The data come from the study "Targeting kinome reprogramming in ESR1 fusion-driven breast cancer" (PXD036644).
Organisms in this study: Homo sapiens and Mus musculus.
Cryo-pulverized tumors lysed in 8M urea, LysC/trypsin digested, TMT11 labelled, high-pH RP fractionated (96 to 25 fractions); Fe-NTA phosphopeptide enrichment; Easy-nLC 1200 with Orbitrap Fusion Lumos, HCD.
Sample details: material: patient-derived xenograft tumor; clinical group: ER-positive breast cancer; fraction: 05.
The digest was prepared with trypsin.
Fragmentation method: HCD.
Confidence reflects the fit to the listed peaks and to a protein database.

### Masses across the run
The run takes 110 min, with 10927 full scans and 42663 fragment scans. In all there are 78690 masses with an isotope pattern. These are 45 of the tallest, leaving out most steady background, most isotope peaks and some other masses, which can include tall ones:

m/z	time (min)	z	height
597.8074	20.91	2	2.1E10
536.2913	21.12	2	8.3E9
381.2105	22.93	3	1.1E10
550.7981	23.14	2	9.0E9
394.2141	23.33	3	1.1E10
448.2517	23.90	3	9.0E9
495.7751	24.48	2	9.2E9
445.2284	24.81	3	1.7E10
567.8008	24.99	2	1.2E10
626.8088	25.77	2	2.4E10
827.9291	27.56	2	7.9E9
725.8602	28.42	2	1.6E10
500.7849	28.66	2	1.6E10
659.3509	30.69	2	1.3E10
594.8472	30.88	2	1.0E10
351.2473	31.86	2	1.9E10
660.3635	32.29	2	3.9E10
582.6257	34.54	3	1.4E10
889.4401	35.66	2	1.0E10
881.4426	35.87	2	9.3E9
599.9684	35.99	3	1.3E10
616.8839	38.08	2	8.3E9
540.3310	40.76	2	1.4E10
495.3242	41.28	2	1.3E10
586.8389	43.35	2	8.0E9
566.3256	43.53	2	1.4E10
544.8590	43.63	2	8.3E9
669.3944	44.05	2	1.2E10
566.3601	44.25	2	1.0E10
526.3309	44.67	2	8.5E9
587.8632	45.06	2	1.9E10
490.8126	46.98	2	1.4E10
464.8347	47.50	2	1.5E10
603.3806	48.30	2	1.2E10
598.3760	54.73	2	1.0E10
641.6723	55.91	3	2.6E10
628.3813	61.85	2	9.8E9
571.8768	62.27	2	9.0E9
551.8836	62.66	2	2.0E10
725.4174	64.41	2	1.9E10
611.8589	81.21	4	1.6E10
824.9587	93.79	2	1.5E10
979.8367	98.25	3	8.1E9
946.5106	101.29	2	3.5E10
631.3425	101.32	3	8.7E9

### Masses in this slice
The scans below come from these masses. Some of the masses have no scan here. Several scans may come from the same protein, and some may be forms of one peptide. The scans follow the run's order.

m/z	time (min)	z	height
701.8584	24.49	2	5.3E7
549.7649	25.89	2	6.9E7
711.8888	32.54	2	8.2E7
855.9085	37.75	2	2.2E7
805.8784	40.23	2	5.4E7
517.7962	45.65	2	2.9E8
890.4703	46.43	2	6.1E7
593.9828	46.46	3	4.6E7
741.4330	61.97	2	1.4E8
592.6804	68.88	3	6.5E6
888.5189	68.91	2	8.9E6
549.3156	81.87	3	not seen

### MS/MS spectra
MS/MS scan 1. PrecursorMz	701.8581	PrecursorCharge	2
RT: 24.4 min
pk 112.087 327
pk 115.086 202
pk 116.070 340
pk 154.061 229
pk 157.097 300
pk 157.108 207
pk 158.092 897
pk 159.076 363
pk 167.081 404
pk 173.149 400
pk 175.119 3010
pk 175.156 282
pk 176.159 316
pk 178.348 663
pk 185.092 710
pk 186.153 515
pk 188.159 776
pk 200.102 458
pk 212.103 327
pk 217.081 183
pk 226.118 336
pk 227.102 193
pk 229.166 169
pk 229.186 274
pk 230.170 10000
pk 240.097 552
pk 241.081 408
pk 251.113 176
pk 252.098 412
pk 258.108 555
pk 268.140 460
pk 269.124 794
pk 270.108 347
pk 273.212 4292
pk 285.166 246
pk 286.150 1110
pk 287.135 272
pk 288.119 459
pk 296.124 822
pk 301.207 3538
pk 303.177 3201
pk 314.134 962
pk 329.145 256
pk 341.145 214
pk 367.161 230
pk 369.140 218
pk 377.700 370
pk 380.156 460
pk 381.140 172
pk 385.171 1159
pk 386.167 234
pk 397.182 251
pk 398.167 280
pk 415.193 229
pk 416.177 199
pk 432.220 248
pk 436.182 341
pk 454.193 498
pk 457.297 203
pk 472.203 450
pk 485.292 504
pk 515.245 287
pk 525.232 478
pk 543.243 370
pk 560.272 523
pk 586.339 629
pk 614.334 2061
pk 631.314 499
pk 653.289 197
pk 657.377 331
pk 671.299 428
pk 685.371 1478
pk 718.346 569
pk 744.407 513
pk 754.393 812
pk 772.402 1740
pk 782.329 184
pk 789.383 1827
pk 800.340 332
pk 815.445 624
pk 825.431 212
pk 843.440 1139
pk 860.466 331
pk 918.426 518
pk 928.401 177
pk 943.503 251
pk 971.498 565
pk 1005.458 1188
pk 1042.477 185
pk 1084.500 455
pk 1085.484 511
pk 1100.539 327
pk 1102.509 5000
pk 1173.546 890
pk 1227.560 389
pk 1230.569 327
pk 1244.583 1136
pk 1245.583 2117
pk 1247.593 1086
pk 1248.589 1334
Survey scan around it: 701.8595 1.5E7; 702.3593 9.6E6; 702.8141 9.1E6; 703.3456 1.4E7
Plausible peptides:
1. [TMT6plex]-APSEASAQEQR	99%
Protein: rRNA methyltransferase 3, mitochondrial (MRM3, Q9HC36)
Explained peaks: immonium R-17 (112.09), int. PS-28 (157.10), y(1)-18 (157.11), y(1)-17 (158.09), int. AS (159.08), int. PS-18 (167.08), y(1) (175.12), int. PS (185.09), int. AQ (200.10), int. SE (217.08), whole tag (230.17), int. QE-18 (240.10), int. QE (258.11), int. SAQ-18 (269.12), int. SEA-18 (270.11), a(1) (273.21), y(2)-18 (285.17), y(2)-17 (286.15), int. SAQ (287.14), int. SEA (288.12), int. PSE-18 (296.12), b(1) (301.21), y(2) (303.18), int. PSE (314.13), int. AQE (329.15), int. PSEA (385.17), int. QEQ (386.17), y(3)-17 (415.19), int. SAQE (416.18), y(3) (432.22), a(3) (457.30), int. PSEAS (472.20), b(3) (485.29), int. PSEASA (543.24), a(4) (586.34), b(4) (614.33), y(5) (631.31), a(5) (657.38), b(5) (685.37), y(6) (718.35), a(6) (744.41), b(6)-18 (754.39), b(6) (772.40), y(7) (789.38), a(7) (815.45), b(7)-18 (825.43), b(7) (843.44), y(8) (918.43), a(8) (943.50), b(8) (971.50), y(9) (1005.46), y(10)-18 (1084.50), y(10)-17 (1085.48), b(9) (1100.54), y(10) (1102.51)

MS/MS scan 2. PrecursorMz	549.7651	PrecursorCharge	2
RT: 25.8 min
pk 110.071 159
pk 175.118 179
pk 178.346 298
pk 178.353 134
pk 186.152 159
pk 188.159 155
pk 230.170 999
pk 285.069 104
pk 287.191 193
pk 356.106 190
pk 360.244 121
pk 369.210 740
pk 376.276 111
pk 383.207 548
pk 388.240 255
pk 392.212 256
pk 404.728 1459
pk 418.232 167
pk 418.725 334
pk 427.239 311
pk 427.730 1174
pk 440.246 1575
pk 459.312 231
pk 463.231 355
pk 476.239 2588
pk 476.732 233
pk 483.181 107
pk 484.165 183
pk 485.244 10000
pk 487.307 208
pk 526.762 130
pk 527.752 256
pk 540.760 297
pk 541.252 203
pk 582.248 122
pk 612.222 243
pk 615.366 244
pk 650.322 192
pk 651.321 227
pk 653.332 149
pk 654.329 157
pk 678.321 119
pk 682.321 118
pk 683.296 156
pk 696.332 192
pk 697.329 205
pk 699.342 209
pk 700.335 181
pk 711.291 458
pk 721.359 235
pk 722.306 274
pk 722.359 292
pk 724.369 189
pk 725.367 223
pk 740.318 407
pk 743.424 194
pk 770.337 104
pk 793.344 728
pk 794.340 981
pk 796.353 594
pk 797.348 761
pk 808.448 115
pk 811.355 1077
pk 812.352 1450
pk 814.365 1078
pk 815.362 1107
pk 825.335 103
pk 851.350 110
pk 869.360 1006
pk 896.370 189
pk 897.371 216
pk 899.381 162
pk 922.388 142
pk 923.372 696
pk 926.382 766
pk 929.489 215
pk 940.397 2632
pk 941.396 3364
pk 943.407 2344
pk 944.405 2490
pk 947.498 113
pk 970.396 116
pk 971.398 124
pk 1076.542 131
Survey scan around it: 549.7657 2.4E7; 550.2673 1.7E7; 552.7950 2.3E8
Plausible peptides:
1. [TMT6plex]-GTVQQADE and a sodium ion in place of a proton (+21.982 Da), position not fixed by the fragments	40%
Protein: Large ribosomal subunit protein uL6 (RPL9, P32969), if the peptide is right
Explained peaks: whole tag (230.17), y(2) (285.07), b(1) (287.19), y(3) (356.11), a(2) (360.24), b(2) (388.24), a(3) (459.31), y(4) (484.17), b(3) (487.31), precursor-18^2 (540.76), precursor-17^2 (541.25), y(5) (612.22), b(4) (615.37), y(6) (711.29), b(5) (743.42)

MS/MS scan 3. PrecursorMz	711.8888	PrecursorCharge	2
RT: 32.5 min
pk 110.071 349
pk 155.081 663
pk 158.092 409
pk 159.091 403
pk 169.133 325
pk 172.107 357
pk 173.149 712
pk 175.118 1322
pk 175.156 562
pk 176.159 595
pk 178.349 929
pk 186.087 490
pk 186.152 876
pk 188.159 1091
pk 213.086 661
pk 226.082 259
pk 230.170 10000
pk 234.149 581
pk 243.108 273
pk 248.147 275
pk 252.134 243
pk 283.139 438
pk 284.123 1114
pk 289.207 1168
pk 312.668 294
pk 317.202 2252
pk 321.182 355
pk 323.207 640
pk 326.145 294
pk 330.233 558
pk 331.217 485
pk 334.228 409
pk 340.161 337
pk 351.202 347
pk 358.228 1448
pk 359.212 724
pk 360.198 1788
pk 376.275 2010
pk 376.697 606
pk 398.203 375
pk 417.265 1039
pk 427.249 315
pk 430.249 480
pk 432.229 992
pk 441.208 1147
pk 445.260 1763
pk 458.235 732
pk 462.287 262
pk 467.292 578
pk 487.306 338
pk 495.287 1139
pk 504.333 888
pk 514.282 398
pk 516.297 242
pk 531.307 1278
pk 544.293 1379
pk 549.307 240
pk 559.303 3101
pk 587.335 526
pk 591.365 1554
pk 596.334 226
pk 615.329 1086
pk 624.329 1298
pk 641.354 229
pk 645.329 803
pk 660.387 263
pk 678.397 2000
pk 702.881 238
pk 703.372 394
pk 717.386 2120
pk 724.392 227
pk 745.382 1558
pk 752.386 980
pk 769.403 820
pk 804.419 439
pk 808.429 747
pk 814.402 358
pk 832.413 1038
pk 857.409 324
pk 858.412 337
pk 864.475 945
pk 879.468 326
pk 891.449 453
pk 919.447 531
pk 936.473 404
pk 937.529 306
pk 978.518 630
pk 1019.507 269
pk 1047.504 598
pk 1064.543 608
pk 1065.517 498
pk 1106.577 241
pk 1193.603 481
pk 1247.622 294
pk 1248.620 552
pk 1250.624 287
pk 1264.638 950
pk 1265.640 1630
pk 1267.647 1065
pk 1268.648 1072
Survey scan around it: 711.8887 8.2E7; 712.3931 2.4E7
Plausible peptides:
1. [TMT6plex]-SQNWSSQK[TMT6plex]	99%
Protein: PHD finger protein 14 (PHF14, O94880)
Explained peaks: immonium W (159.09), whole tag (230.17), a(1) (289.21), b(1) (317.20), y(1) (376.28), a(2) (417.27), b(2)-18 (427.25), b(2) (445.26), y(2)-17 (487.31), y(2) (504.33), a(3) (531.31), b(3) (559.30), y(3) (591.37), y(4)-18 (660.39), y(4) (678.40), precursor-18^2 (702.88), precursor-17^2 (703.37), a(4) (717.39), b(4) (745.38), a(5) (804.42), b(5)-18 (814.40), b(5) (832.41), y(5) (864.48), a(6) (891.45), b(6) (919.45), y(6) (978.52), a(7) (1019.51), b(7) (1047.50), y(7) (1106.58)
Another precursor seems to contribute: [TMT6plex]-EANAPGPVPGER/2 at m/z 711.88, with y(1) (175.12), b(2) (430.25), y(4) (458.24), b(3) (544.29), b(4) (615.33), b(6) (769.40), y(8) (808.43), y(9) (879.47), y(11) (1064.54)

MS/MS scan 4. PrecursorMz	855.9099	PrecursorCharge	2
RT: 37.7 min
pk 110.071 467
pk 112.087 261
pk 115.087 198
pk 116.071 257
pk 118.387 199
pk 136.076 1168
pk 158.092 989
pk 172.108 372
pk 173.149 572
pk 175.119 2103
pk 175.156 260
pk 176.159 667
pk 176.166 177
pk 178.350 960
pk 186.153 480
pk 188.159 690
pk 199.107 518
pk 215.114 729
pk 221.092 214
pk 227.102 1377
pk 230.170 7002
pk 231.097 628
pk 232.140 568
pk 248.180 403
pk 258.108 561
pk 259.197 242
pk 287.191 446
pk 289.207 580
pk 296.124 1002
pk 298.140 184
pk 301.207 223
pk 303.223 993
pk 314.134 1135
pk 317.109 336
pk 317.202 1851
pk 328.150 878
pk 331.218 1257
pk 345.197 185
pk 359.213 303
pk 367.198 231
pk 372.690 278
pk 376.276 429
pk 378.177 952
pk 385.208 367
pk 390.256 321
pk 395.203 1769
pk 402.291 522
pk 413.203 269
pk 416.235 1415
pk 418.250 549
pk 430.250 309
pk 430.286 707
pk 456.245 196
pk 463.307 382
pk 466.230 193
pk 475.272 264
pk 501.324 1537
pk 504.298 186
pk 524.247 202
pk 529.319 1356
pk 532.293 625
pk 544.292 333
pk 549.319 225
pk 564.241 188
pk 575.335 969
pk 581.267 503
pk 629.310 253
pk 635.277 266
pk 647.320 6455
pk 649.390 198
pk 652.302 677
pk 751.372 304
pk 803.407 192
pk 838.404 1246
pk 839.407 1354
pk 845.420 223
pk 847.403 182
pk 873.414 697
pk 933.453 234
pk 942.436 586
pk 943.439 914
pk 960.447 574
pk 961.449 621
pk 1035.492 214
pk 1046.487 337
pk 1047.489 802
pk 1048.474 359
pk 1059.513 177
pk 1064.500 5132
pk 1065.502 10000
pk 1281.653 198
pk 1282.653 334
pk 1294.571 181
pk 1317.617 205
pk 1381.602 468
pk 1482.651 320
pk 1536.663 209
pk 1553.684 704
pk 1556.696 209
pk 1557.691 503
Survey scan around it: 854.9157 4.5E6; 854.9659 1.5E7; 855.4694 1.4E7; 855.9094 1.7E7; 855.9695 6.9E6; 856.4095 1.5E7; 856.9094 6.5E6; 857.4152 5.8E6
Plausible peptides:
1. [TMT6plex]-TSGGDPESVAGEYGR	99%
Protein: Eukaryotic translation initiation factor 3 subunit L (Eif3l, Q8QZY1, Mus musculus)
Explained peaks: immonium R-17 (112.09), immonium Y (136.08), y(1)-17 (158.09), y(1) (175.12), y(2)-17 (215.11), whole tag (230.17), y(2) (232.14), int. AGE (258.11), int. PES-18 (296.12), a(1) (303.22), int. PES (314.13), int. SGGD (317.11), b(1) (331.22), y(3)-17 (378.18), a(2) (390.26), y(3) (395.20), int. PESV (413.20), b(2) (418.25), b(3) (475.27), a(4) (504.30), y(4) (524.25), b(4) (532.29), y(5)-17 (564.24), y(5) (581.27), b(5)-18 (629.31), y(6)-17 (635.28), b(5) (647.32), y(6) (652.30), y(7) (751.37), y(8) (838.40), a(7) (845.42), precursor-17^2 (847.40), b(7) (873.41), b(8)-18 (942.44), b(8) (960.45), b(8) isotope (961.45), y(10)-18 (1046.49), b(9) (1059.51), y(10) (1064.50)

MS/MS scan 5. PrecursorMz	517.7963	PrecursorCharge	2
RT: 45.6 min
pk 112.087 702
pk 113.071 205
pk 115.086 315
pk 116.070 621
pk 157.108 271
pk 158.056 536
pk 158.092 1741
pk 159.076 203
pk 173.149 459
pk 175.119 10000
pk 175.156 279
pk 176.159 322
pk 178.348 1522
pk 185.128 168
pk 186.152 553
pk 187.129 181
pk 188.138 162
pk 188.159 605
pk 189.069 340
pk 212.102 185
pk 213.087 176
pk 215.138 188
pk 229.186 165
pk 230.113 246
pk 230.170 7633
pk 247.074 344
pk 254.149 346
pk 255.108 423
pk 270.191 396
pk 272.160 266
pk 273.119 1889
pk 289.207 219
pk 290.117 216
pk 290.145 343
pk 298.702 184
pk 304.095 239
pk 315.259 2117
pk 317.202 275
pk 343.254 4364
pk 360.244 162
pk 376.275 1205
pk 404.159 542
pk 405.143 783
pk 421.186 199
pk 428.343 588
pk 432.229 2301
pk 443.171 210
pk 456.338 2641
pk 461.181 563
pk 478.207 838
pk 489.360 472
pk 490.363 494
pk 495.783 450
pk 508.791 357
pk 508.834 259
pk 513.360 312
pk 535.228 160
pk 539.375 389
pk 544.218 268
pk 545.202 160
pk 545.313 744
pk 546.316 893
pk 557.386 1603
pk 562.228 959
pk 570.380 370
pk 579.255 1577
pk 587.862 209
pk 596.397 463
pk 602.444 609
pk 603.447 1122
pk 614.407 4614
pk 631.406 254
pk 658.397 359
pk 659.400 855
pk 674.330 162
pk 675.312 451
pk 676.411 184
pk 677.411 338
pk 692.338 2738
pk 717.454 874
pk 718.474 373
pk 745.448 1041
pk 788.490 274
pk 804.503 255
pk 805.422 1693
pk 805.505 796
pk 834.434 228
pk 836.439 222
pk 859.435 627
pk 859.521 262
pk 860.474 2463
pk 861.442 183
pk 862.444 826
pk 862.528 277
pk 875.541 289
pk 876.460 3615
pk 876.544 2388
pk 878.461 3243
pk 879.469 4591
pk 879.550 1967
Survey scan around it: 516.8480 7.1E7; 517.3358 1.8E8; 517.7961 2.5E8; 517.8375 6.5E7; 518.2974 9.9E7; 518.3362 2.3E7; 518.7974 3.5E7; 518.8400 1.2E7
Plausible peptides:
1. [TMT6plex]-LITGMDR	99%
Protein: Peptidyl-prolyl cis-trans isomerase FKBP10 (Fkbp10, Q61576, Mus musculus)
Explained peaks: immonium R-17 (112.09), y(1)-18 (157.11), y(1)-17 (158.09), int. TG (159.08), y(1) (175.12), int. GM (189.07), int. IT (215.14), whole tag (230.17), int. MD (247.07), int. ITG-18 (254.15), int. ITG (272.16), y(2)-17 (273.12), int. TGM (290.12), y(2) (290.15), int. GMD (304.10), a(1) (315.26), b(1) (343.25), y(3)-17 (404.16), int. TGMD (405.14), y(3) (421.19), a(2) (428.34), b(2) (456.34), y(4)-17 (461.18), y(4) (478.21), precursor-18^2 (508.79), b(3)-18 (539.38), b(3) (557.39), y(5)-17 (562.23), y(5) (579.26), b(4)-18 (596.40), b(4) (614.41), y(6)-18 (674.33), y(6)-17 (675.31), y(6) (692.34), a(5) (717.45), b(5) (745.45), b(6) (860.47)

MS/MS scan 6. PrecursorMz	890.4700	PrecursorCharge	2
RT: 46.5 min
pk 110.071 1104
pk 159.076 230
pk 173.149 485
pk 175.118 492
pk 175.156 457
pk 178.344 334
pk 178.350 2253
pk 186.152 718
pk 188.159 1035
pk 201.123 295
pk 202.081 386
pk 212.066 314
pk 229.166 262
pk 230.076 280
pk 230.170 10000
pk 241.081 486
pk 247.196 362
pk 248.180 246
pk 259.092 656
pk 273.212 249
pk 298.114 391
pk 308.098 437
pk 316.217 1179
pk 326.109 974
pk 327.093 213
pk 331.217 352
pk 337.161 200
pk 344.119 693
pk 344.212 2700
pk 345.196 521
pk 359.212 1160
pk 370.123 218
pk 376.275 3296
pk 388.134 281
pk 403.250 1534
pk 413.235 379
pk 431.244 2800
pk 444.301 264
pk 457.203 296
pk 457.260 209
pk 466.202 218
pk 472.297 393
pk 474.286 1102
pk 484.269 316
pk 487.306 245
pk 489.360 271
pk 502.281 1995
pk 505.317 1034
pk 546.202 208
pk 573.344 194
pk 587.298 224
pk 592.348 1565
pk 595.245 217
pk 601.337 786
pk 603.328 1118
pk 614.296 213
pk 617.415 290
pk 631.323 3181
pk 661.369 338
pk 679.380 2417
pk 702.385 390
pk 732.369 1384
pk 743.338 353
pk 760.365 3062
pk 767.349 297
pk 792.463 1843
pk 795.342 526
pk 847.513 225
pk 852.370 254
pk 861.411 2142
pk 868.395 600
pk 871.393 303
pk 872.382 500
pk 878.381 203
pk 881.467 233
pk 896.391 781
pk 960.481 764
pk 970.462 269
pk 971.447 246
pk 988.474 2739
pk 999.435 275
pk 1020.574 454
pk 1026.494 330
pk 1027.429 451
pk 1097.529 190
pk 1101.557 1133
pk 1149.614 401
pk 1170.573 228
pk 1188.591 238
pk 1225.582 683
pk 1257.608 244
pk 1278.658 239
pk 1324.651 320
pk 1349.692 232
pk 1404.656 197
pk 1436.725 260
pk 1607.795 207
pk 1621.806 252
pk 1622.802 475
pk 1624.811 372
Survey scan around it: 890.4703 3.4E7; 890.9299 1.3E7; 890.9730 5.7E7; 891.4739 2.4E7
Plausible peptides:
1. [TMT6plex]-NSAEEEVLSSEK[TMT6plex]	99%
Protein: PHD finger protein 14 (PHF14, O94880)
Explained peaks: int. SA (159.08), int. LS (201.12), whole tag (230.17), int. EE-18 (241.08), int. EE (259.09), a(1) (316.22), b(1) (344.21), int. EEE-18 (370.12), y(1) (376.28), int. EEE (388.13), a(2) (403.25), b(2)-18 (413.24), b(2) (431.24), a(3) (474.29), b(3)-18 (484.27), y(2)-18 (487.31), b(3) (502.28), y(2) (505.32), y(3) (592.35), a(4) (603.33), b(4)-17 (614.30), b(4) (631.32), y(4)-18 (661.37), y(4) (679.38), a(5) (732.37), b(5)-17 (743.34), b(5) (760.37), y(5) (792.46), b(6)-18 (871.39), b(6)-17 (872.38), precursor-18^2 (881.47), a(7) (960.48), b(7)-18 (970.46), b(7)-17 (971.45), b(7) (988.47), y(7) (1020.57), b(8) (1101.56), y(8) (1149.61), b(9)-18 (1170.57), b(9) (1188.59), b(10)-18 (1257.61), y(9) (1278.66), y(10) (1349.69), b(11) (1404.66), y(11) (1436.73)

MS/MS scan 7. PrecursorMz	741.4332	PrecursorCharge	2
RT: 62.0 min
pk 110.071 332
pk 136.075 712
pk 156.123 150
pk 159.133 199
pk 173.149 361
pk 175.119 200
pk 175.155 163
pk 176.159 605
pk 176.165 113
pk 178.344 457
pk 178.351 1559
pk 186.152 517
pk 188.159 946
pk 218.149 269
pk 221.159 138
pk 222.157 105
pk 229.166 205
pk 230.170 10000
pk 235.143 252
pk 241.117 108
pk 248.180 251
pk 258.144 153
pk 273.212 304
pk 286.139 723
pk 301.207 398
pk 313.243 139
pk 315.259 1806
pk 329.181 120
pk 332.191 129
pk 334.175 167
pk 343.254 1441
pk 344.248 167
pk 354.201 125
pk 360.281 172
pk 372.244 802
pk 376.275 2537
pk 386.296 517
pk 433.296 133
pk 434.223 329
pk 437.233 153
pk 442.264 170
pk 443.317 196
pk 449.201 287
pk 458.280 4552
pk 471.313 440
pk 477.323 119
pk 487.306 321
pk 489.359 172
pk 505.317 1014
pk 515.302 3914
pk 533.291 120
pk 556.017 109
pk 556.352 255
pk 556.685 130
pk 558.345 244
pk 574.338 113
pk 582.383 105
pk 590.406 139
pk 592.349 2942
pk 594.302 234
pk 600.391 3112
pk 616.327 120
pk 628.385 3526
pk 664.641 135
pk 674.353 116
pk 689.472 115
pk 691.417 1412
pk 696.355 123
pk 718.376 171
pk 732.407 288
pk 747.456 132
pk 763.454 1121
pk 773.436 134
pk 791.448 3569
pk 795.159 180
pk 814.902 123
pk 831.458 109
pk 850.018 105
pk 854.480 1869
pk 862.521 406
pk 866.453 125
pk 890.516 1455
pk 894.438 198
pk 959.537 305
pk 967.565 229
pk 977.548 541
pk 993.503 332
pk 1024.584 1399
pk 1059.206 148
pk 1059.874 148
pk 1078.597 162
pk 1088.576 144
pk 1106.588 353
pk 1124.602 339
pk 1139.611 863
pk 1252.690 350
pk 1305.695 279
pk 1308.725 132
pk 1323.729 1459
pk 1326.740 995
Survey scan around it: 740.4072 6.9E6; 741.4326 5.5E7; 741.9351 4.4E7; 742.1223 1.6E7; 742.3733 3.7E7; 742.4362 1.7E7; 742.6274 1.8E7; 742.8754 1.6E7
Plausible peptides:
1. [TMT6plex]-LDGIYVSEK[TMT6plex]	99%
Protein: Large ribosomal subunit protein uL6 (RPL9, P32969)
Explained peaks: immonium Y (136.08), whole tag (230.17), int. DGI (286.14), a(1) (315.26), int. GIY (334.18), b(1) (343.25), y(1) (376.28), int. DGIY (449.20), b(2) (458.28), a(3) (487.31), y(2) (505.32), b(3) (515.30), y(3)-18 (574.34), y(3) (592.35), a(4) (600.39), b(4) (628.39), y(4) (691.42), a(5) (763.45), b(5)-18 (773.44), b(5) (791.45), y(5) (854.48), a(6) (862.52), b(6) (890.52), b(7)-18 (959.54), y(6) (967.57), b(7) (977.55), y(7) (1024.58), a(8) (1078.60), b(8)-18 (1088.58), b(8) (1106.59), y(8) (1139.61)

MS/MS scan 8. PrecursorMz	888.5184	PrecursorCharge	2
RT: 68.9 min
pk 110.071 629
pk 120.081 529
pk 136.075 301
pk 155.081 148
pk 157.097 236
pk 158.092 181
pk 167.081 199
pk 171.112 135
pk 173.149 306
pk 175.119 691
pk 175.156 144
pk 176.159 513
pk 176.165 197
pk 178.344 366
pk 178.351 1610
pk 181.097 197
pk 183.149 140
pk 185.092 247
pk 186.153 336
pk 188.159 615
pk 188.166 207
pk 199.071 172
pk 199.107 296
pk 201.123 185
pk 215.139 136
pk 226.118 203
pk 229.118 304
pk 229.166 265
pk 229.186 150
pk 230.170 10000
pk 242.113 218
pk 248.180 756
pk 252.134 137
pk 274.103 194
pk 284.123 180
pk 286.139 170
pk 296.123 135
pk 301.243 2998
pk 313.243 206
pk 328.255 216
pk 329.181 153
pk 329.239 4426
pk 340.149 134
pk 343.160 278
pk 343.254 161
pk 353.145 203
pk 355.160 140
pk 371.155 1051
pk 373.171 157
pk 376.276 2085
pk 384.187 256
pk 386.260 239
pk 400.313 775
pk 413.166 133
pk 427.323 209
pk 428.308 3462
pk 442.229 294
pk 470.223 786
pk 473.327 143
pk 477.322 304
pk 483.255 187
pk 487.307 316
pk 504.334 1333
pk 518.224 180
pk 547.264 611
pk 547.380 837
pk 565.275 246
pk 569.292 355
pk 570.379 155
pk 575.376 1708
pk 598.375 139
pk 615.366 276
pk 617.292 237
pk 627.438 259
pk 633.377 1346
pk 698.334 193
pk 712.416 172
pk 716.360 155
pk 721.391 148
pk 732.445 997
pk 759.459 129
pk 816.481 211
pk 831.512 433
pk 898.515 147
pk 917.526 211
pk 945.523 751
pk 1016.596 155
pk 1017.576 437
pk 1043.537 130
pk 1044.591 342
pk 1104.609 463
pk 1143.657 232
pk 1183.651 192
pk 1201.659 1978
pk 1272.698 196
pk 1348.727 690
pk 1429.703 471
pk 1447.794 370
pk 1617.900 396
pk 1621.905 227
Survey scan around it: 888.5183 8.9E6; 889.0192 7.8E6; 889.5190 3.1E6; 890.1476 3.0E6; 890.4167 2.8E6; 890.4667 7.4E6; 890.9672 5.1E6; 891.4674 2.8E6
Plausible peptides:
1. [TMT6plex]-VVFPSGEVVEQK[TMT6plex]	99%
Protein: rRNA methyltransferase 3, mitochondrial (MRM3, Q9HC36)
Explained peaks: immonium F (120.08), int. PS-28 (157.10), int. PS-18 (167.08), int. PS (185.09), int. EV-28 (201.12), int. EV (229.12), whole tag (230.17), int. PSG (242.11), int. SGE (274.10), int. GEV (286.14), a(1) (301.24), b(1) (329.24), int. PSGE (371.16), int. SGEV (373.17), y(1) (376.28), a(2) (400.31), b(2) (428.31), int. PSGEV (470.22), y(2)-17 (487.31), y(2) (504.33), a(3) (547.38), int. PSGEVV (569.29), b(3) (575.38), y(3)-18 (615.37), y(3) (633.38), y(4) (732.45), b(5) (759.46), b(6) (816.48), y(5) (831.51), a(7) (917.53), b(7) (945.52), a(8) (1016.60), y(7) (1017.58), b(8) (1044.59), y(8) (1104.61), b(9) (1143.66), y(9)-18 (1183.65), y(9) (1201.66), b(10) (1272.70), y(10) (1348.73), y(11) (1447.79)

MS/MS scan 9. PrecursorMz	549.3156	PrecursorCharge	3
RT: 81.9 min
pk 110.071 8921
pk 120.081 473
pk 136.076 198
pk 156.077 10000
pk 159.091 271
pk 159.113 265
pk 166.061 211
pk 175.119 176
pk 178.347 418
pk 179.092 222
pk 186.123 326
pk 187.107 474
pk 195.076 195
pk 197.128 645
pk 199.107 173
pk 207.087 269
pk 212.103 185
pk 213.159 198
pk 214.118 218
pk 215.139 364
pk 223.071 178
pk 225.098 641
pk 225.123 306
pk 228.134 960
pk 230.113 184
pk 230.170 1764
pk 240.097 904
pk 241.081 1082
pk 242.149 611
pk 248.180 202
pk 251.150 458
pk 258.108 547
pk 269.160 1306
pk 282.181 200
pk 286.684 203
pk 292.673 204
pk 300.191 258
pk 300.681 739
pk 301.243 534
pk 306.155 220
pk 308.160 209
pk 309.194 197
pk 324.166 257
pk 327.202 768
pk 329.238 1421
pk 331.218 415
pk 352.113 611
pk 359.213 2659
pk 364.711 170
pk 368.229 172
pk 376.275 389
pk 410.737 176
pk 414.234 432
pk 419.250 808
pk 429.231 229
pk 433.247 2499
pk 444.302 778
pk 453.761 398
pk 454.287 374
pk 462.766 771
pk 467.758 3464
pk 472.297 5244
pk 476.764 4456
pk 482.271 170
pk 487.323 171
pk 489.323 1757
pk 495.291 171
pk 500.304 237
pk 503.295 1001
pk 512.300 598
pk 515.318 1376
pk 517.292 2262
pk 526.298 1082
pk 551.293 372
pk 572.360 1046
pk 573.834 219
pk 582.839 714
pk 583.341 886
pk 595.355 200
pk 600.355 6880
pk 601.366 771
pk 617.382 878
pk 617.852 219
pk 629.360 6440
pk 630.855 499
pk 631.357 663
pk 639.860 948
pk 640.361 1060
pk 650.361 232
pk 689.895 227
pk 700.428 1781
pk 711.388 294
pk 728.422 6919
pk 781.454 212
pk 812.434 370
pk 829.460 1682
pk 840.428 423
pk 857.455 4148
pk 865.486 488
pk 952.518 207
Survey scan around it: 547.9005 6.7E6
Plausible peptides:
1. [TMT6plex]-VWNVHSVLNVLH	99%
Protein: Eukaryotic translation initiation factor 3 subunit L (Eif3l, Q8QZY1, Mus musculus)
Explained peaks: immonium H (110.07), y(1) (156.08), immonium W (159.09), int. SV-28 (159.11), int. NV-28 (186.12), int. SV (187.11), int. HS-18 (207.09), int. VL (213.16), int. NV (214.12), int. HS (225.10), int. LN (228.13), whole tag (230.17), y(2)-18 (251.15), y(2) (269.16), int. SVL-18 (282.18), int. SVL (300.19), a(1) (301.24), int. VHS-18 (306.16), int. VHS (324.17), int. VLN (327.20), b(1) (329.24), y(3) (368.23), int. SVLN (414.23), b(5)^2 (433.25), b(6)-18^2 (467.76), b(6)^2 (476.76), y(4) (482.27), a(2) (487.32), b(2) (515.32), b(7)-18^2 (517.29), b(7)^2 (526.30), b(8)-18^2 (573.83), b(8)^2 (582.84), b(8)^2 isotope (583.34), y(5) (595.36), a(3) (601.37), b(3) (629.36), b(9)-18^2 (630.86), b(9)-18^2 isotope (631.36), b(9)^2 (639.86), b(9)^2 isotope (640.36), b(4) (728.42), y(7) (781.45), b(5) (865.49), b(6) (952.52)

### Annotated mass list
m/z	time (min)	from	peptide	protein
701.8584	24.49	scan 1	[TMT6plex]-APSEASAQEQR	MRM3
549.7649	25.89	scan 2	[TMT6plex]-GTVQQADE with a sodium ion in place of a proton (+21.982 Da); the site is not settled (only a guess)	RPL9, if the peptide is right
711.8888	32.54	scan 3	[TMT6plex]-SQNWSSQK[TMT6plex]	PHF14
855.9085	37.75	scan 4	[TMT6plex]-TSGGDPESVAGEYGR	Eif3l
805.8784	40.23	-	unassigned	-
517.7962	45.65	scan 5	[TMT6plex]-LITGMDR	Fkbp10
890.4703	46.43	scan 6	[TMT6plex]-NSAEEEVLSSEK[TMT6plex]	PHF14
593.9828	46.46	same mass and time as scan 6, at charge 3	[TMT6plex]-NSAEEEVLSSEK[TMT6plex]	PHF14
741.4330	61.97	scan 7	[TMT6plex]-LDGIYVSEK[TMT6plex]	RPL9
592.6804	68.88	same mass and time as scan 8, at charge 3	[TMT6plex]-VVFPSGEVVEQK[TMT6plex]	MRM3
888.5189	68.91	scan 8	[TMT6plex]-VVFPSGEVVEQK[TMT6plex]	MRM3
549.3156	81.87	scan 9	[TMT6plex]-VWNVHSVLNVLH	Eif3l

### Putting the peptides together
- Scans 1 and 8: 2 peptides of rRNA methyltransferase 3, mitochondrial (MRM3, Q9HC36). These scans cover residues 40-51 and 61-71 of its 420 residues.
- Scans 3 and 6: 2 peptides of PHD finger protein 14 (PHF14, O94880). These scans cover residues 83-94 and 308-315 of its 948 residues.
- Scans 4 and 9: 2 peptides of Eukaryotic translation initiation factor 3 subunit L (Eif3l, Q8QZY1, Mus musculus). These scans cover residues 221-232 and 248-262 of its 564 residues.